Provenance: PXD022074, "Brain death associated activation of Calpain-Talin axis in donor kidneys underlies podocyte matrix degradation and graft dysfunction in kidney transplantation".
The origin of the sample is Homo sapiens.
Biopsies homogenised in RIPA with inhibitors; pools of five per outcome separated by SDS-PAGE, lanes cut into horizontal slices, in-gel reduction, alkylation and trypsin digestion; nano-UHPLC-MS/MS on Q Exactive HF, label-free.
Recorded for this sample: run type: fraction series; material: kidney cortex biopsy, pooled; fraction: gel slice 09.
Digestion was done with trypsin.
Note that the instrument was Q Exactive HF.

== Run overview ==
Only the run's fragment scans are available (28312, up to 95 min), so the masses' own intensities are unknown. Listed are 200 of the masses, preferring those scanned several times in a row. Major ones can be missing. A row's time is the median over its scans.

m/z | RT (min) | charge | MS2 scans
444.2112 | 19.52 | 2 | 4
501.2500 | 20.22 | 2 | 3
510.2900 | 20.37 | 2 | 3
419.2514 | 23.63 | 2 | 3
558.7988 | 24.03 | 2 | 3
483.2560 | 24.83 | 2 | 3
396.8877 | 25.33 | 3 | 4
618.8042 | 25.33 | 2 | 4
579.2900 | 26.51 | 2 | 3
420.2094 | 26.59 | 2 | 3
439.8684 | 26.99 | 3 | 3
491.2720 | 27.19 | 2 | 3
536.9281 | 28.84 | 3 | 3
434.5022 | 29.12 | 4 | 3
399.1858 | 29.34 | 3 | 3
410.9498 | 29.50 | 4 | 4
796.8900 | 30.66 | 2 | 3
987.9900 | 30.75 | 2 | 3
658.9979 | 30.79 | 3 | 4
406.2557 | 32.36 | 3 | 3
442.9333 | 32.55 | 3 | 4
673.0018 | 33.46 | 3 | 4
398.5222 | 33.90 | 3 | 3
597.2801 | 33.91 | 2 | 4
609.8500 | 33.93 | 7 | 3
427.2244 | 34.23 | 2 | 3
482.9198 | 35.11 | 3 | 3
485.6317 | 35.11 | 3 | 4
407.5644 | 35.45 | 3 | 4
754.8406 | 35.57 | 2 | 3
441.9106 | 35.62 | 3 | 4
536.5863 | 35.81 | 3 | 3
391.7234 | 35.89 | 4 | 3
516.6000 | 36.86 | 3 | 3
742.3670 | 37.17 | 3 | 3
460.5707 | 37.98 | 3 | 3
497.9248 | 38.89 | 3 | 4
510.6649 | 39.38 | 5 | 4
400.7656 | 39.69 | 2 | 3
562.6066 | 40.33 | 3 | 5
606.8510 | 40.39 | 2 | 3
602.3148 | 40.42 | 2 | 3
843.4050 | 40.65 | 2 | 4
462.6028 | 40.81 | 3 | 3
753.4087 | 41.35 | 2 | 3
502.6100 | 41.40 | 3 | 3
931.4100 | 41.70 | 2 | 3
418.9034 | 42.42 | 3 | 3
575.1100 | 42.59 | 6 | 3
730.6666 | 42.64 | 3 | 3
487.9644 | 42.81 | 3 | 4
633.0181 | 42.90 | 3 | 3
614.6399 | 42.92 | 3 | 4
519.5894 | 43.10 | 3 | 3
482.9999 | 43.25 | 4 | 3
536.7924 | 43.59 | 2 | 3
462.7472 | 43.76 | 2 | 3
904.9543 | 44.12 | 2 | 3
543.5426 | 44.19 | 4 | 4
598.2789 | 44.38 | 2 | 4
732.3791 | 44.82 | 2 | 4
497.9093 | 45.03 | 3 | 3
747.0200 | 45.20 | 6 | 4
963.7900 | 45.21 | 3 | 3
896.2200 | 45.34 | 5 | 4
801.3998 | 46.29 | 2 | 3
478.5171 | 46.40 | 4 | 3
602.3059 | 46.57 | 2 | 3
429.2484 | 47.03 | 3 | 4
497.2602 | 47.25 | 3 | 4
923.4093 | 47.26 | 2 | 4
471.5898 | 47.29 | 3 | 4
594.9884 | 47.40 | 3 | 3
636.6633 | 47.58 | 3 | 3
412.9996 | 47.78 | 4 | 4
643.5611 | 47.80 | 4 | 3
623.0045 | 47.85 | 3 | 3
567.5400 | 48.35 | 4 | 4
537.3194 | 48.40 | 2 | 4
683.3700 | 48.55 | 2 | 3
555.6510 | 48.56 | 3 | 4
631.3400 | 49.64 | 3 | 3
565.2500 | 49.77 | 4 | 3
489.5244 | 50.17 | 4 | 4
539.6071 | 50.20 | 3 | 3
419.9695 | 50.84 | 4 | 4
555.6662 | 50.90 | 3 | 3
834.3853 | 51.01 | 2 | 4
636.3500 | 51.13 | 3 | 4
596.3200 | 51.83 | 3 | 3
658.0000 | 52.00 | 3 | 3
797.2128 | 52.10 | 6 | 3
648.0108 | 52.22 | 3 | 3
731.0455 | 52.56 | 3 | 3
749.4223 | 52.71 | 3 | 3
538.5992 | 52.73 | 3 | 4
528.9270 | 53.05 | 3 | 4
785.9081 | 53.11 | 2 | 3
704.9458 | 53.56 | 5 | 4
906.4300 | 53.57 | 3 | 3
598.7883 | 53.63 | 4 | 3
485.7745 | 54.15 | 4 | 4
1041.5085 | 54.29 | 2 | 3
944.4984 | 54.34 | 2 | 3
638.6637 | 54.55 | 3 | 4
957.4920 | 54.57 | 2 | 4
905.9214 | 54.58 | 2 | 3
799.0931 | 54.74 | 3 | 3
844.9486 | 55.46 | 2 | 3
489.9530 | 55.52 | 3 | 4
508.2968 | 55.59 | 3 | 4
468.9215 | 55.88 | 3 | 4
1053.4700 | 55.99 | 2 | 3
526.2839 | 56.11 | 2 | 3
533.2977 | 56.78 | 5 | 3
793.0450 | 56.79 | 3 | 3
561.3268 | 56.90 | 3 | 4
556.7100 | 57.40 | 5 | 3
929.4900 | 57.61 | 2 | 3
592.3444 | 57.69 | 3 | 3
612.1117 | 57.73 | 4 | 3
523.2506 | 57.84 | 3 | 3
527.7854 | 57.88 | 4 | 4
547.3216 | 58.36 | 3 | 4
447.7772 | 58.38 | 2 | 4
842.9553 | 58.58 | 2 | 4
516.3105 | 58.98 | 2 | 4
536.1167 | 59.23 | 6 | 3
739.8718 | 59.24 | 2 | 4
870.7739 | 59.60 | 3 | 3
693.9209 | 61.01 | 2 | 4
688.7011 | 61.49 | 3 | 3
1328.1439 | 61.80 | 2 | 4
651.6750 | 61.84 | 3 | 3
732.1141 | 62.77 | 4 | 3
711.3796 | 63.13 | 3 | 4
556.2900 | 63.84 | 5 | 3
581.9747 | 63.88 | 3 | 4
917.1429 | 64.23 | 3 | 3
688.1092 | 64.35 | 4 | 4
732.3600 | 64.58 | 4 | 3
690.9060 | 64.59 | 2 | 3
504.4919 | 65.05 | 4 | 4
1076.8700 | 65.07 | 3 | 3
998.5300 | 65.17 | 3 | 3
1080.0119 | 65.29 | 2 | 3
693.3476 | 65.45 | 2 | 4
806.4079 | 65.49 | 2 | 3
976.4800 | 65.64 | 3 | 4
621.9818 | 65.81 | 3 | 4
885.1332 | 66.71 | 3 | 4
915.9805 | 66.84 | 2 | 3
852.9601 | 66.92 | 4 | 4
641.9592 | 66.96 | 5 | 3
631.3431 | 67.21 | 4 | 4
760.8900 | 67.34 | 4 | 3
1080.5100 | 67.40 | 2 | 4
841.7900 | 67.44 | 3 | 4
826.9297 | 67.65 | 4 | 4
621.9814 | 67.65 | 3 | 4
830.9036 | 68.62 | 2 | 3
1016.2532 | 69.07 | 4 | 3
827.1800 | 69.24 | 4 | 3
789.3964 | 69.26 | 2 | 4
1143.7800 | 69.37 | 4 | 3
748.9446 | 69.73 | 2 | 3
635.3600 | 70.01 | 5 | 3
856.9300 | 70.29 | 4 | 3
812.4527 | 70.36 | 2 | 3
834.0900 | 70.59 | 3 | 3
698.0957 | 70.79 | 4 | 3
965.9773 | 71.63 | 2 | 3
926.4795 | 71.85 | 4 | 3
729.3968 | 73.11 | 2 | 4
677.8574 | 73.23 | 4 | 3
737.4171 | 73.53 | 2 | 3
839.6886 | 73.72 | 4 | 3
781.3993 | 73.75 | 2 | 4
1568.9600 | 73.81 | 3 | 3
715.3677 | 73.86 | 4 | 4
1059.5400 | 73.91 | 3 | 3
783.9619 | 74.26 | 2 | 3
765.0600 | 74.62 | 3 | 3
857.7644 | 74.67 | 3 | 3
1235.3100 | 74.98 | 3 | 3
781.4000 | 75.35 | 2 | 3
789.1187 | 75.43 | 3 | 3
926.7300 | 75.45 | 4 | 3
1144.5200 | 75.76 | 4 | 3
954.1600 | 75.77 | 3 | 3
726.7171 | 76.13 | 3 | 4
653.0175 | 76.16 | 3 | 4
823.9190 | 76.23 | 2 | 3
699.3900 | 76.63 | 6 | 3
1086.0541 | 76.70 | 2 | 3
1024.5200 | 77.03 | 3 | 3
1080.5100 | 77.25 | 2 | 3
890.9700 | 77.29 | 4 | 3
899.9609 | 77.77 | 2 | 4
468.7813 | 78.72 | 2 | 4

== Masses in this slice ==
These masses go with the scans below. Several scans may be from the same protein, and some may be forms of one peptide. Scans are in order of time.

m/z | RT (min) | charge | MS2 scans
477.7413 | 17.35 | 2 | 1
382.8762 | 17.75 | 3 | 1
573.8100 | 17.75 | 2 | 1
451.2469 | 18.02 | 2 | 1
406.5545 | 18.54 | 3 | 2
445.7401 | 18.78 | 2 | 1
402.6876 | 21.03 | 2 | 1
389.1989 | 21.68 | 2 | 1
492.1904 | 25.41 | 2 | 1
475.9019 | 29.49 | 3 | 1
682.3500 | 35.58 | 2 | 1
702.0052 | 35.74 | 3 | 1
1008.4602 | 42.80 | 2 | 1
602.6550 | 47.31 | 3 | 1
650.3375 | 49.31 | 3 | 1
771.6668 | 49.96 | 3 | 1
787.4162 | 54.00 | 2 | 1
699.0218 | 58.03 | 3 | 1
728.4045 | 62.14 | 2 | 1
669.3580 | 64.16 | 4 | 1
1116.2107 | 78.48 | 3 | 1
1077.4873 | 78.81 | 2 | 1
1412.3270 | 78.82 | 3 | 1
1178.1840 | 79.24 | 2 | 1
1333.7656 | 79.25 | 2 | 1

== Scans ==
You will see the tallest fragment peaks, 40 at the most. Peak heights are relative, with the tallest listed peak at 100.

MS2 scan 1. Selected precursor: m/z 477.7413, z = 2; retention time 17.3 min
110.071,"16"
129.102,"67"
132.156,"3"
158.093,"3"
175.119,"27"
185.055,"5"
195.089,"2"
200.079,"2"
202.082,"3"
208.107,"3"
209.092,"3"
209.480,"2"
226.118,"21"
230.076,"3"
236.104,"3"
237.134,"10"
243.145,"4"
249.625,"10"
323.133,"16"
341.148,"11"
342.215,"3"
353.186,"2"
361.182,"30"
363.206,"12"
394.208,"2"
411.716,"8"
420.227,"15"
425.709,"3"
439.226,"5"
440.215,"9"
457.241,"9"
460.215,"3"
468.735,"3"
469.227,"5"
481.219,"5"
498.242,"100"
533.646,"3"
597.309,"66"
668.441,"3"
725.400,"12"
Top hit: DNKVHGER
Match probability: 99%
From: Threonine--tRNA ligase 1, cytoplasmic (TARS1, P26639)
Ion assignments: 498.24 is y4 | 597.31 is y5 | 361.18 is y3 | 175.12 is y1 | 110.07 is imm. H | 420.23 is y7^2 | 725.40 is y6 | 363.21 is y6^2 | 341.15 is b3-NH3 | 249.63 is y4^2 | 237.13 is int(VH) | 440.22 is b4-NH3 | 457.24 is b4 | 411.72 is y7-NH3^2 | 439.23 is b4-H2O | 481.22 is y4-NH3 | 469.23 is precursor-NH3^2 | 243.15 is int(NK) | 230.08 is b2 | 202.08 is a2 | 468.74 is precursor-H2O^2 | 342.22 is int(NKV) | 158.09 is y1-NH3 | 195.09 is int(HG)

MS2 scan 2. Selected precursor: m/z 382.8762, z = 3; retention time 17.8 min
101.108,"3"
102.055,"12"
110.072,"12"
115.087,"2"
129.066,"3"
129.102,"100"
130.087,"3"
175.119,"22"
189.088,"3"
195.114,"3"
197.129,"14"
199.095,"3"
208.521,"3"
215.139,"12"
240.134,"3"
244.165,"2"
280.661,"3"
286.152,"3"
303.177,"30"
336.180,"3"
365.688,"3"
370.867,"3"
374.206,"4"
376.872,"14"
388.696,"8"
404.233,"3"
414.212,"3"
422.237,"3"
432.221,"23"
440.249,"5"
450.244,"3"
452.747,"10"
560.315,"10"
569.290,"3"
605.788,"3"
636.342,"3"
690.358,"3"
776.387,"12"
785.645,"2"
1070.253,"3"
Top hit: ELKSEKEQR
Match probability: 99%
From: RUN and FYVE domain-containing protein 1 (RUFY1, Q96T51) (or a close relative)
Ion assignments: 303.18 is y2 | 432.22 is y3 | 175.12 is y1 | 376.87 is precursor-H2O^3 | 776.39 is y6 | 102.06 is a1 | 215.14 is a2 | 452.75 is y7^2 | 560.32 is y4 | 388.70 is y6^2 | 440.25 is b4-H2O | 286.15 is y2-NH3 | 569.29 is b5-H2O | 101.11 is imm. K | 280.66 is y4^2 | 336.18 is y5-H2O^2 | 414.21 is y3-H2O

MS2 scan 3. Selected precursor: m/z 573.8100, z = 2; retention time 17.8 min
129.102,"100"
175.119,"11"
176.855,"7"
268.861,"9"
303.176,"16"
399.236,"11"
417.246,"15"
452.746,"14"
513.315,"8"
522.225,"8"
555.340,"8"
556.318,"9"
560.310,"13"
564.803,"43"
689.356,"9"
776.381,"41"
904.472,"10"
The same neutral mass as scan 2, in a different charge state and at about the same time. Recurring here: scan 2's y1, y2, y4, y6 and y7^2.
Top hit: ELKSEKEQR
Match probability: 99%
From: RUN and FYVE domain-containing protein 1 (RUFY1, Q96T51) (or a close relative)
Ion assignments: 564.80 is precursor-H2O^2 | 776.38 is y6 | 303.18 is y2 | 452.75 is y7^2 | 560.31 is y4 | 175.12 is y1 | 904.47 is y7 | 689.36 is y5

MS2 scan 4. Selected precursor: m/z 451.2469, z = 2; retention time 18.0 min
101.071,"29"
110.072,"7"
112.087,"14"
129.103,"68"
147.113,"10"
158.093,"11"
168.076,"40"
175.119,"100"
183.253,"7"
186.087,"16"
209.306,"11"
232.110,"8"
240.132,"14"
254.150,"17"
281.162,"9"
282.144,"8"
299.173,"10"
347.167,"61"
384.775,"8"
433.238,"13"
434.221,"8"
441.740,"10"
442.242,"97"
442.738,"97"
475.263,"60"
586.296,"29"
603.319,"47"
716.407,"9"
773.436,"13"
Top hit: QGIQKGDR
Match probability: 99%
From: Acetyl-coenzyme A synthetase, cytoplasmic (ACSS2, Q9NR19)
Ion assignments: 175.12 is y1 | 442.24 is precursor-H2O^2 | 442.74 is precursor-NH3^2 | 347.17 is y3 | 475.26 is y4 | 603.32 is y5 | 168.08 is b2-H2O | 101.07 is a1 | 586.30 is y5-NH3 | 186.09 is b2 | 112.09 is imm. R-NH3 | 773.44 is y7 | 158.09 is a2 | 299.17 is b3 | 281.16 is b3-H2O | 716.41 is y6 | 282.14 is b3-NH3

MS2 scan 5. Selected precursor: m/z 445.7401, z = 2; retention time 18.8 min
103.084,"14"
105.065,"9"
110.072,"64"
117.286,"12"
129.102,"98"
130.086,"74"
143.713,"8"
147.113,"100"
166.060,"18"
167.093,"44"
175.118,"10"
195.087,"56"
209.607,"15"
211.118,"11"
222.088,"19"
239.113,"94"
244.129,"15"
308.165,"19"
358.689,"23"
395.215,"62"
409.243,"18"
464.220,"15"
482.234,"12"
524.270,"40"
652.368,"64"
Top hit: THKDYVK
Match probability: 99%
From: WD repeat-containing protein 48 (WDR48, Q8TAF3)
Ion assignments: 147.11 is y1 | 129.10 is y1-H2O | 239.11 is b2 | 130.09 is y1-NH3 | 652.37 is y5 | 110.07 is imm. H | 395.22 is y6^2 | 524.27 is y4 | 409.24 is y3 | 464.22 is b4-H2O | 244.13 is int(KD) | 482.23 is b4 | 211.12 is a2

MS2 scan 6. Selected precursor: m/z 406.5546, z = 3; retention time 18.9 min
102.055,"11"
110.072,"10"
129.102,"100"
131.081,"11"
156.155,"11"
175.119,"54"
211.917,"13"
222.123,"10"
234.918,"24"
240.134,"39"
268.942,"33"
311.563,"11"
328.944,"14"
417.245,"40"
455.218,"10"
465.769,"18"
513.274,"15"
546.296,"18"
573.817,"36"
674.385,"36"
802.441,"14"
Top hit: ASEKQKEIER
Match probability: 99%
From: DCC-interacting protein 13-alpha (APPL1, Q9UKG1)
Ion assignments: 175.12 is y1 | 417.25 is y3 | 674.39 is y5 | 573.82 is y9^2 | 465.77 is y7^2 | 546.30 is y4 | 513.27 is b9-H2O^2 | 802.44 is y6 | 131.08 is a2 | 102.06 is imm. E

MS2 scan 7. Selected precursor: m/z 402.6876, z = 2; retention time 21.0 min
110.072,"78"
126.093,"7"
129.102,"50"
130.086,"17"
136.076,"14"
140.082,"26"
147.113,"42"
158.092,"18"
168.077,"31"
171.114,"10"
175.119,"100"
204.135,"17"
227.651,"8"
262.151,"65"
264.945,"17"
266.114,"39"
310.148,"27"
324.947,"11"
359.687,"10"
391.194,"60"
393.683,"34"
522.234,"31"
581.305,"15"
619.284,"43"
Top hit: QGPMESR
Match probability: 99%
From: Oxysterol-binding protein-related protein 10 (OSBPL10, Q9BXB5)
Ion assignments: 175.12 is y1 | 262.15 is y2 | 391.19 is y3 | 619.28 is y5 | 266.11 is b3-NH3 | 393.68 is precursor-H2O^2 | 168.08 is b2-H2O | 522.23 is y4 | 310.15 is y5^2 | 158.09 is a2

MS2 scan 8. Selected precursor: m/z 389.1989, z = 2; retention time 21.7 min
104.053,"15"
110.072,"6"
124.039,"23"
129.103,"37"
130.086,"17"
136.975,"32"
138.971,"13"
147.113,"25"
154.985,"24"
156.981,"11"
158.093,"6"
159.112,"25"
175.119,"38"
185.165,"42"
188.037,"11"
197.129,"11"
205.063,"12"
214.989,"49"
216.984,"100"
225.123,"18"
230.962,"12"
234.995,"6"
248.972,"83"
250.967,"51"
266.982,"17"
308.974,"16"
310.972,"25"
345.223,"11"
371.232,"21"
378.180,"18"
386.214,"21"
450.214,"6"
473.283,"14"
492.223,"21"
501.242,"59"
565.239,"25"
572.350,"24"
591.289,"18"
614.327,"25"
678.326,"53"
Top hit: VSVNC(cam)AK
Match probability: 99%
From: Oxysterol-binding protein-related protein 11 (OSBPL11, Q9BXB4)
Ion assignments: 678.33 is y6 | 129.10 is y1-H2O | 147.11 is y1 | 159.11 is a2 | 492.22 is y4 | 591.29 is y5 | 378.18 is y3 | 130.09 is y1-NH3

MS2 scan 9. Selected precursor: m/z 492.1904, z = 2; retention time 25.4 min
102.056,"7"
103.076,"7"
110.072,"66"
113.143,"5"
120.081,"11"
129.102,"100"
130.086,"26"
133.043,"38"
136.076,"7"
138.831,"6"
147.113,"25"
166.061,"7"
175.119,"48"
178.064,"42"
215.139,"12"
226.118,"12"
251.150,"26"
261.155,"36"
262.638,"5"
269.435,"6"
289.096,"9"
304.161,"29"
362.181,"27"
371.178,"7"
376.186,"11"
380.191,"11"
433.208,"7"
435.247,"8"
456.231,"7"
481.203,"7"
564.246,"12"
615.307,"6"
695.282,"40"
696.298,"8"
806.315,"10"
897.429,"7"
Top hit: C(cam)QMMEER
Match probability: 99%
From: RUN and FYVE domain-containing protein 1 (RUFY1, Q96T51)
Ion assignments: 175.12 is y1 | 695.28 is y5 | 133.04 is a1 | 304.16 is y2 | 564.25 is y4 | 806.32 is y6-NH3 | 289.10 is b2 | 433.21 is y3 | 102.06 is imm. E

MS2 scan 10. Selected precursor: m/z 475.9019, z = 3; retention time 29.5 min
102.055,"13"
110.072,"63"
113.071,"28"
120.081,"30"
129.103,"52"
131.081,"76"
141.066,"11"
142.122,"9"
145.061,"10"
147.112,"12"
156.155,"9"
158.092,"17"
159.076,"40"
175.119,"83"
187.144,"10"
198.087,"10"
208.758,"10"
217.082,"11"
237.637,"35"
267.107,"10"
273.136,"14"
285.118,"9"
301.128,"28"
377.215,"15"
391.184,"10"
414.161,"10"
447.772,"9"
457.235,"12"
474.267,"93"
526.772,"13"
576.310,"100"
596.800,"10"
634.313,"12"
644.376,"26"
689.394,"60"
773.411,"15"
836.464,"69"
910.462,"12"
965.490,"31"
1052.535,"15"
Top hit: ASGGTSEFITGKDR
Match probability: 99%
From: von Willebrand factor A domain-containing protein 5A (VWA5A, O00534)
Ion assignments: 576.31 is y5 | 175.12 is y1 | 131.08 is a2 | 836.46 is y7 | 689.39 is y6 | 159.08 is b2 | 120.08 is imm. F | 158.09 is y1-NH3 | 1052.54 is y9 | 102.06 is imm. E | 526.77 is y9^2 | 634.31 is y12^2 | 141.07 is b2-H2O | 217.08 is int(SE) | 198.09 is b3-H2O | 145.06 is int(SG) | 596.80 is y11-H2O^2
Probable second peptide in the scan: LTHYHEGLPTTR/3 at m/z 475.58, with 377.22 is y3 | 474.27 is y4 | 644.38 is y6 | 773.41 is y7

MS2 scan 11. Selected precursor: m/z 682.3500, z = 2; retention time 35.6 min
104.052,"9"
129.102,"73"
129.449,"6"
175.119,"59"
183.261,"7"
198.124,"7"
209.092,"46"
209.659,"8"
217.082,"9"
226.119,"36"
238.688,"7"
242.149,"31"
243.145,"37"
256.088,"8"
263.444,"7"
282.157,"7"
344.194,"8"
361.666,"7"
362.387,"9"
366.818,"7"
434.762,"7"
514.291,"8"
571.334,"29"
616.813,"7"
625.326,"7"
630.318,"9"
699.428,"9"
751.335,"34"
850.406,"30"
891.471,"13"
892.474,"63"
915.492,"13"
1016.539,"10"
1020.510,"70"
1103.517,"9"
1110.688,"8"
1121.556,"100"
Top hit: NKTGLVSSTWDR
Match probability: 99%
From: DCC-interacting protein 13-alpha (APPL1, Q9UKG1)
Ion assignments: 1121.56 is y10 | 1020.51 is y9 | 175.12 is y1 | 243.15 is b2 | 226.12 is b2-NH3 | 751.34 is y6 | 850.41 is y7 | 344.19 is b3 | 625.33 is y11^2 | 616.81 is y11-NH3^2

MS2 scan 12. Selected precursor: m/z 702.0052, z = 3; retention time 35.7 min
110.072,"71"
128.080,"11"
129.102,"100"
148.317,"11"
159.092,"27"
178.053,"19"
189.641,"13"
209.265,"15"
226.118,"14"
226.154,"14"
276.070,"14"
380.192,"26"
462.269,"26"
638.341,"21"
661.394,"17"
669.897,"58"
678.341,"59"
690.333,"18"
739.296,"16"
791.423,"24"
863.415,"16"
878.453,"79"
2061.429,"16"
Top hit: ELHTC(cam)DINDKSITDSTVR
Match probability: 90%
From: DBH-like monooxygenase protein 1 (MOXD1, Q6UVY6)
Ion assignments: 878.45 is y8 | 110.07 is imm. H | 678.34 is y6 | 380.19 is b3 | 462.27 is y4 | 791.42 is y7

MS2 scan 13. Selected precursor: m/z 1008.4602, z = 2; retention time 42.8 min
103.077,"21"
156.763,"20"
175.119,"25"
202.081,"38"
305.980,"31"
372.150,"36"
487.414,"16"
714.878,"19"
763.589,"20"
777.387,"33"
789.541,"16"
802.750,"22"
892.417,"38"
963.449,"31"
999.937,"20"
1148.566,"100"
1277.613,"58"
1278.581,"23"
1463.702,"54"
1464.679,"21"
Top hit: NSSTYWEGKADMETLQR
Match probability: 99%
From: Threonine--tRNA ligase 1, cytoplasmic (TARS1, P26639)
Ion assignments: 1148.57 is y10 | 1277.61 is y11 | 1463.70 is y12 | 892.42 is y7 | 202.08 is b2 | 372.15 is b4-H2O | 777.39 is y6 | 963.45 is y8 | 175.12 is y1 | 999.94 is precursor-NH3^2

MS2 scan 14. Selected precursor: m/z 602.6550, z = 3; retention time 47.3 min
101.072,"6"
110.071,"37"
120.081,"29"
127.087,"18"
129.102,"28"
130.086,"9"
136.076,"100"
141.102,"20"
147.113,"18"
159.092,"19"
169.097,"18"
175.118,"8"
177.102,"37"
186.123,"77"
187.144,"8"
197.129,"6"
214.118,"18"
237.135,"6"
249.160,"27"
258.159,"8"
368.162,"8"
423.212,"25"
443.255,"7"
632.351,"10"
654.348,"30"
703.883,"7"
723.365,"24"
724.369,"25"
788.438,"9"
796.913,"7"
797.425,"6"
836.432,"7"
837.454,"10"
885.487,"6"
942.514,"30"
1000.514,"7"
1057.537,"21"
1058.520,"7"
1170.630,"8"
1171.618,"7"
Top hit: NVWVHLDGPGVTRPMK
Match probability: 99%
From: Coagulation factor XIII A chain (F13A1, P00488)
Ion assignments: 186.12 is a2 | 110.07 is imm. H | 654.35 is y12^2 | 942.51 is y9 | 129.10 is y1-H2O | 423.21 is int(WVH) | 1057.54 is y10 | 159.09 is imm. W | 147.11 is y1 | 214.12 is b2 | 632.35 is y5 | 837.45 is y15-H2O^2 | 130.09 is y1-NH3 | 788.44 is y7 | 1170.63 is y11 | 796.91 is y14^2 | 1058.52 is b10-NH3 | 703.88 is y13^2 | 443.26 is y8^2 | 1000.51 is b9-H2O | 237.14 is int(VH) | 885.49 is y8

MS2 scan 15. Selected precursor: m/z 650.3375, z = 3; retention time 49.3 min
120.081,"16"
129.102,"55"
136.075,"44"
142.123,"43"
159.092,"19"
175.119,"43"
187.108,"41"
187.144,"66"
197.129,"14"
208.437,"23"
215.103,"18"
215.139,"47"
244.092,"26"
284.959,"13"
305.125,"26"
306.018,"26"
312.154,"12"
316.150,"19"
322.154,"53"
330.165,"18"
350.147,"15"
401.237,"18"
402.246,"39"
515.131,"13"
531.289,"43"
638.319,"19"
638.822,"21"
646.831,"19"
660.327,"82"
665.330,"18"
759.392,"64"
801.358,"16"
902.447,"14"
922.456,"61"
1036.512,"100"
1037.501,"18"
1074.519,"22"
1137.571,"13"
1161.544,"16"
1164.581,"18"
Top hit: ITDVLDQKNYVEELNR
Match probability: 99%
From: RUN and FYVE domain-containing protein 1 (RUFY1, Q96T51)
Ion assignments: 1036.51 is y8 | 660.33 is y5 | 187.14 is a2 | 759.39 is y6 | 922.46 is y7 | 322.15 is y5-NH3^2 | 215.14 is b2 | 136.08 is imm. Y | 531.29 is y4 | 175.12 is y1 | 187.11 is int(DV-CO) | 402.25 is y3 | 244.09 is int(DQ) | 638.82 is y10-NH3^2 M+1 | 638.32 is y10-NH3^2 | 316.15 is int(TDV) | 646.83 is y10^2 | 330.17 is b3 | 215.10 is int(DV) | 1164.58 is y9 | 197.13 is b2-H2O | 312.15 is b3-H2O

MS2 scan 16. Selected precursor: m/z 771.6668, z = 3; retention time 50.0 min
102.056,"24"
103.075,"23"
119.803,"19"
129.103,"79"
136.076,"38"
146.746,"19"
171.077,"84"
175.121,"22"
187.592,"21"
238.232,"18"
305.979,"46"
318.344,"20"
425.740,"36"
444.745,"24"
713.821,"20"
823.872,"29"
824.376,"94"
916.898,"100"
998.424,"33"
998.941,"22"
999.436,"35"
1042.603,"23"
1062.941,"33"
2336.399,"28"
Top hit: no confident match

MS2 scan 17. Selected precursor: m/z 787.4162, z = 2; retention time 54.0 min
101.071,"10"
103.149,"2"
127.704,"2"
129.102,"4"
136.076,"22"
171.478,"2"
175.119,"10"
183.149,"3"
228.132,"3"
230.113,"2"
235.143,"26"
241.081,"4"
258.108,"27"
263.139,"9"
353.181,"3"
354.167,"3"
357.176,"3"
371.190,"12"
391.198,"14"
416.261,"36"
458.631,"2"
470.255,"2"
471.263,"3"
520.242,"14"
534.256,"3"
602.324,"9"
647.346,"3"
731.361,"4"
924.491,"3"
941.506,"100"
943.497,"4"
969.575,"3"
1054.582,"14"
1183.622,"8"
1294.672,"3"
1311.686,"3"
Top hit: YVQELPLEADGALR
Match probability: 99%
From: von Willebrand factor A domain-containing protein 5A (VWA5A, O00534)
Ion assignments: 941.51 is y9 | 416.26 is y4 | 258.11 is int(QE) | 235.14 is a2 | 136.08 is imm. Y | 391.20 is b3 | 1054.58 is y10 | 520.24 is b4 | 371.19 is int(QEL) | 101.07 is imm. Q | 175.12 is y1 | 263.14 is b2 | 602.32 is y6 | 1183.62 is y11 | 731.36 is y7 | 357.18 is y7-H2O^2 | 1311.69 is y12 | 353.18 is int(QEL-H2O) | 228.13 is int(VQ) | 647.35 is y12-H2O^2 | 1294.67 is y12-NH3 | 230.11 is int(QE-CO)

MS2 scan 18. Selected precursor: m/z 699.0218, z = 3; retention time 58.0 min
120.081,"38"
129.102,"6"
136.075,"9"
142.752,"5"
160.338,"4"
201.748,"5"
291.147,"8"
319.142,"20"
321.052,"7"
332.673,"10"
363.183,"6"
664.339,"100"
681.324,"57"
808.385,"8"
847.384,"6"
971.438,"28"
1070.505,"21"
Top hit: LLEHGEEYVFTLPSAYAR
Match probability: 60%
From: Oxysterol-binding protein-related protein 10 (OSBPL10, Q9BXB5), if the peptide is right
Ion assignments: 664.34 is y6 | 120.08 is imm. F | 971.44 is b8 | 1070.51 is b9 | 332.67 is y6^2 | 136.08 is imm. Y | 808.39 is b7

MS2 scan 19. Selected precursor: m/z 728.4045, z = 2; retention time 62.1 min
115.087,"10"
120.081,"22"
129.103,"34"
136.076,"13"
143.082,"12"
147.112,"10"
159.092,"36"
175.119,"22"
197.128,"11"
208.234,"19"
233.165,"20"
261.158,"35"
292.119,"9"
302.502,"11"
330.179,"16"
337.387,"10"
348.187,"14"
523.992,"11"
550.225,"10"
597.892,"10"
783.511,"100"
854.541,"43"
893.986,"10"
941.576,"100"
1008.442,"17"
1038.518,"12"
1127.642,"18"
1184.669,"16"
Top hit: AAEGWSAPILTLAR
Match probability: 99%
From: RUN and FYVE domain-containing protein 1 (RUFY1, Q96T51)
Ion assignments: 783.51 is y7 | 941.58 is y9 | 854.54 is y8 | 159.09 is imm. W | 175.12 is y1 | 1127.64 is y10 | 1184.67 is y11 | 143.08 is b2 | 115.09 is a2

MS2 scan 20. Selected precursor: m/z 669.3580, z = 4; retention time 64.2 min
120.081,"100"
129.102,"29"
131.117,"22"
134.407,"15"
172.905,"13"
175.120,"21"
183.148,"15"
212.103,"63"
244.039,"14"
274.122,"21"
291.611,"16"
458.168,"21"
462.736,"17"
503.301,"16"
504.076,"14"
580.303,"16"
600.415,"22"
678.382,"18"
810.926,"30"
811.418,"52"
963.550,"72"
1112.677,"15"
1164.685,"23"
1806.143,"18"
Top hit: unassigned

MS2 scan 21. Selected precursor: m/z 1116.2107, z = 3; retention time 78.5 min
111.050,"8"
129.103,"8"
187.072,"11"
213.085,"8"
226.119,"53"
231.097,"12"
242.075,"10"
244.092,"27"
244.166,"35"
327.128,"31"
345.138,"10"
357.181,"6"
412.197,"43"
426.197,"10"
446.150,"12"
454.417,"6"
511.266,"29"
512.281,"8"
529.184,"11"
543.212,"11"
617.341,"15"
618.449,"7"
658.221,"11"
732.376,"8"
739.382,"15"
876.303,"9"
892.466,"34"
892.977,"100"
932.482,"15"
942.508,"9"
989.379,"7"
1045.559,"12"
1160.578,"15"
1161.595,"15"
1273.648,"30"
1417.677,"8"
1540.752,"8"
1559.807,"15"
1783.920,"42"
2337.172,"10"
Top hit: DSGGETESMLLNETVPQWVIDITVDKNMPK
Match probability: 90%
From: WD repeat-containing protein 48 (WDR48, Q8TAF3)
Ion assignments: 412.20 is int(PQW) | 1783.92 is y15 | 244.17 is y2 | 892.47 is y15^2 | 327.13 is int(NET-H2O) | 511.27 is int(VPQW) | 244.09 is int(GGE) | 1160.58 is y10 | 932.48 is y8 | 1161.60 is y20-H2O^2 | 617.34 is y5 | 446.15 is b5 | 1045.56 is y9 | 529.18 is b6-H2O | 658.22 is b7-H2O | 345.14 is int(NET) | 242.08 is b3-H2O | 876.30 is b9-H2O | 129.10 is y1-H2O | 732.38 is y6 | 989.38 is b10-H2O

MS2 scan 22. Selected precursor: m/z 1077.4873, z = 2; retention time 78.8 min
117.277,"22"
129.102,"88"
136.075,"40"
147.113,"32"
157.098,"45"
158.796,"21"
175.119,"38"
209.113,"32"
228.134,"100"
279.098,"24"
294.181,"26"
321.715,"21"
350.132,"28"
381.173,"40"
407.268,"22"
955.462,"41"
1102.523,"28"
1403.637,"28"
Top hit: GVAYDSSADWFSLGC(cam)MLFK
Match probability: 90%
From: Beta-adrenergic receptor kinase 1 (GRK2, P25098)
Ion assignments: 228.13 is b3 | 129.10 is a2 | 157.10 is b2 | 955.46 is y8 | 136.08 is imm. Y | 147.11 is y1 | 1403.64 is y11 | 350.13 is int(AYD) | 1102.52 is y9 | 294.18 is y2 | 279.10 is int(YD) | 407.27 is y3

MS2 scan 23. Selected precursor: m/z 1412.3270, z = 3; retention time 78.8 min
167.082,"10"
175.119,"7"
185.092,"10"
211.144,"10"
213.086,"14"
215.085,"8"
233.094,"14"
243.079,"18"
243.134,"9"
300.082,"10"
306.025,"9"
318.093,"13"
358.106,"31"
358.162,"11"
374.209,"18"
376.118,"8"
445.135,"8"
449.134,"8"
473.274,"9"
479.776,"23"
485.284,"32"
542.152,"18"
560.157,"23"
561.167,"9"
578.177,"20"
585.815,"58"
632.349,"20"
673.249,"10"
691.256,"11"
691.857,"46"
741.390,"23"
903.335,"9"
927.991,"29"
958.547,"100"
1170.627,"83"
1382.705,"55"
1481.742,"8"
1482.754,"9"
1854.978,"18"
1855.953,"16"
Top hit: EMDSDIETMQQTIEDLEVASDPLYVPDPDPTKFPVNR
Match probability: 90%
From: DCC-interacting protein 13-alpha (APPL1, Q9UKG1)
Ion assignments: 958.55 is y8 | 1170.63 is y10 | 585.82 is y10^2 | 1382.71 is y12 | 691.86 is y12^2 | 485.28 is y4 | 358.11 is b3-H2O | 927.99 is y16^2 | 741.39 is y13^2 | 479.78 is y8^2 | 578.18 is b5 | 632.35 is y5 | 374.21 is int(PLY) | 243.08 is b2-H2O | 1854.98 is y16 | 213.09 is int(DP) | 233.09 is a2 | 318.09 is int(DSD) | 358.16 is int(DIE) | 691.26 is b6 | 673.25 is b6-H2O | 300.08 is int(DSD-H2O) | 211.14 is int(PL) | 185.09 is int(DP-CO) | 903.34 is b8-H2O | 473.27 is int(PLYV) | 243.13 is int(IE) | 376.12 is b3 | 445.14 is b4-H2O | 449.13 is int(MDSD) | 175.12 is y1

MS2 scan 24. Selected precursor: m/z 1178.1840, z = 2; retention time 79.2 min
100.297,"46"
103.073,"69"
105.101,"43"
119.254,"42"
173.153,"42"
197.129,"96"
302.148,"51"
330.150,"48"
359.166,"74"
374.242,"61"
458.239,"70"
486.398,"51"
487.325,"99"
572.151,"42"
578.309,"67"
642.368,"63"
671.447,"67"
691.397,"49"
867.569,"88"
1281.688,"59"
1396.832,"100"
Top hit: GFATVLAEAVTSLDLPVAIINLK
Match probability: 60%
From: S-adenosyl-L-methionine-dependent tRNA 4-demethylwyosine synthase TYW1B (TYW1B, Q6NUM6) (or a close relative), if the peptide is right
Ion assignments: 487.33 is y4 | 197.13 is int(PV) | 867.57 is y8 | 458.24 is b5-H2O | 671.45 is y6 | 642.37 is b7-H2O | 374.24 is y3

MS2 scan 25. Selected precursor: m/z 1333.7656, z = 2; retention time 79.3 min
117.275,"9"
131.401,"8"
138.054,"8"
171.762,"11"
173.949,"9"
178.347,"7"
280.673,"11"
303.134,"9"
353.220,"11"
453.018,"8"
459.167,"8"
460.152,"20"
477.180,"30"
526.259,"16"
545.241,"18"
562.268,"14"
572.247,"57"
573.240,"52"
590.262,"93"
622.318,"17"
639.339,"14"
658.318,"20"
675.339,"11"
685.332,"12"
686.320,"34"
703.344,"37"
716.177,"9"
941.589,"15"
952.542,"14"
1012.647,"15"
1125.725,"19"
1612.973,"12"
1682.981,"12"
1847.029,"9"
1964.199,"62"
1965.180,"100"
Top hit: SM(ox)AGNIIPAIATTNAVIAGLIVLEGLK
Match probability: 90%
From: SUMO-activating enzyme subunit 2 (UBA2, Q9UBT2)
Ion assignments: 590.26 is b6 | 1964.20 is y20 | 572.25 is b6-H2O | 573.24 is b6-NH3 | 703.34 is b7 | 686.32 is b7-NH3 | 477.18 is b5 | 460.15 is b5-NH3 | 1125.73 is y11 | 526.26 is b6-CH4SO | 941.59 is y9 | 1012.65 is y10 | 562.27 is a6 | 685.33 is b7-H2O | 1682.98 is y17 | 353.22 is int(PAIA) | 459.17 is b5-H2O

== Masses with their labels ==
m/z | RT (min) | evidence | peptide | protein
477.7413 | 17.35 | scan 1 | DNKVHGER | TARS1
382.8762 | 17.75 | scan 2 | ELKSEKEQR | RUFY1 (or a close relative)
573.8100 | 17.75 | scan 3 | ELKSEKEQR | RUFY1 (or a close relative)
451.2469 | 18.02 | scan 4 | QGIQKGDR | ACSS2
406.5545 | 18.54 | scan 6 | ASEKQKEIER | APPL1
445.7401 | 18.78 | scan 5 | THKDYVK | WDR48
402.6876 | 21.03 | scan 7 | QGPMESR | OSBPL10
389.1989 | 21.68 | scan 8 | VSVNC(cam)AK | OSBPL11
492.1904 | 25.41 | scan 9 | C(cam)QMMEER | RUFY1
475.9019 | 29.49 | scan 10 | ASGGTSEFITGKDR | VWA5A
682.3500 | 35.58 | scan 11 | NKTGLVSSTWDR | APPL1
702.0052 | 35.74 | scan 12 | ELHTC(cam)DINDKSITDSTVR | MOXD1
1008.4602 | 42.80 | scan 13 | NSSTYWEGKADMETLQR | TARS1
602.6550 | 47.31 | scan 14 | NVWVHLDGPGVTRPMK | F13A1
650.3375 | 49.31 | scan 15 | ITDVLDQKNYVEELNR | RUFY1
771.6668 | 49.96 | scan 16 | unlabelled | -
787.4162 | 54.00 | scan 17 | YVQELPLEADGALR | VWA5A
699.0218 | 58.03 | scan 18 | LLEHGEEYVFTLPSAYAR (uncertain) | OSBPL10, if the peptide is right
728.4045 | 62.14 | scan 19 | AAEGWSAPILTLAR | RUFY1
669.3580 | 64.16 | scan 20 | unlabelled | -
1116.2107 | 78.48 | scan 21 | DSGGETESMLLNETVPQWVIDITVDKNMPK | WDR48
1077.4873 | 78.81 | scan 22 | GVAYDSSADWFSLGC(cam)MLFK | GRK2
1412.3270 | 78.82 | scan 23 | EMDSDIETMQQTIEDLEVASDPLYVPDPDPTKFPVNR | APPL1
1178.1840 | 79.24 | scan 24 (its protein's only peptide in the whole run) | GFATVLAEAVTSLDLPVAIINLK (uncertain) | TYW1B (or a close relative), if the peptide is right (rests on one peptide)
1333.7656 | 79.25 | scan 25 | SM(ox)AGNIIPAIATTNAVIAGLIVLEGLK | UBA2

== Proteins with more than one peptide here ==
- Scans 1 and 13: 2 peptides of Threonine--tRNA ligase 1, cytoplasmic (TARS1, P26639). These scans cover residues 280-296 and 692-699 of its 723 residues.
- Scans 2, 3, 9, 15 and 19: 4 peptides of RUN and FYVE domain-containing protein 1 (RUFY1, Q96T51). These scans cover residues 58-71, 107-113, 301-316 and 550-558 of its 708 residues. 1 of the peptides could also come from a close relative.
- Scans 5 and 21: 2 peptides of WD repeat-containing protein 48 (WDR48, Q8TAF3). These scans cover residues 115-121 and 532-561 of its 677 residues.
- Scans 6, 11 and 23: 3 peptides of DCC-interacting protein 13-alpha (APPL1, Q9UKG1). These scans cover residues 239-275, 288-299 and 635-644 of its 709 residues.
- Scans 10 and 17: 2 peptides of von Willebrand factor A domain-containing protein 5A (VWA5A, O00534). These scans cover residues 129-142 and 436-449 of its 786 residues.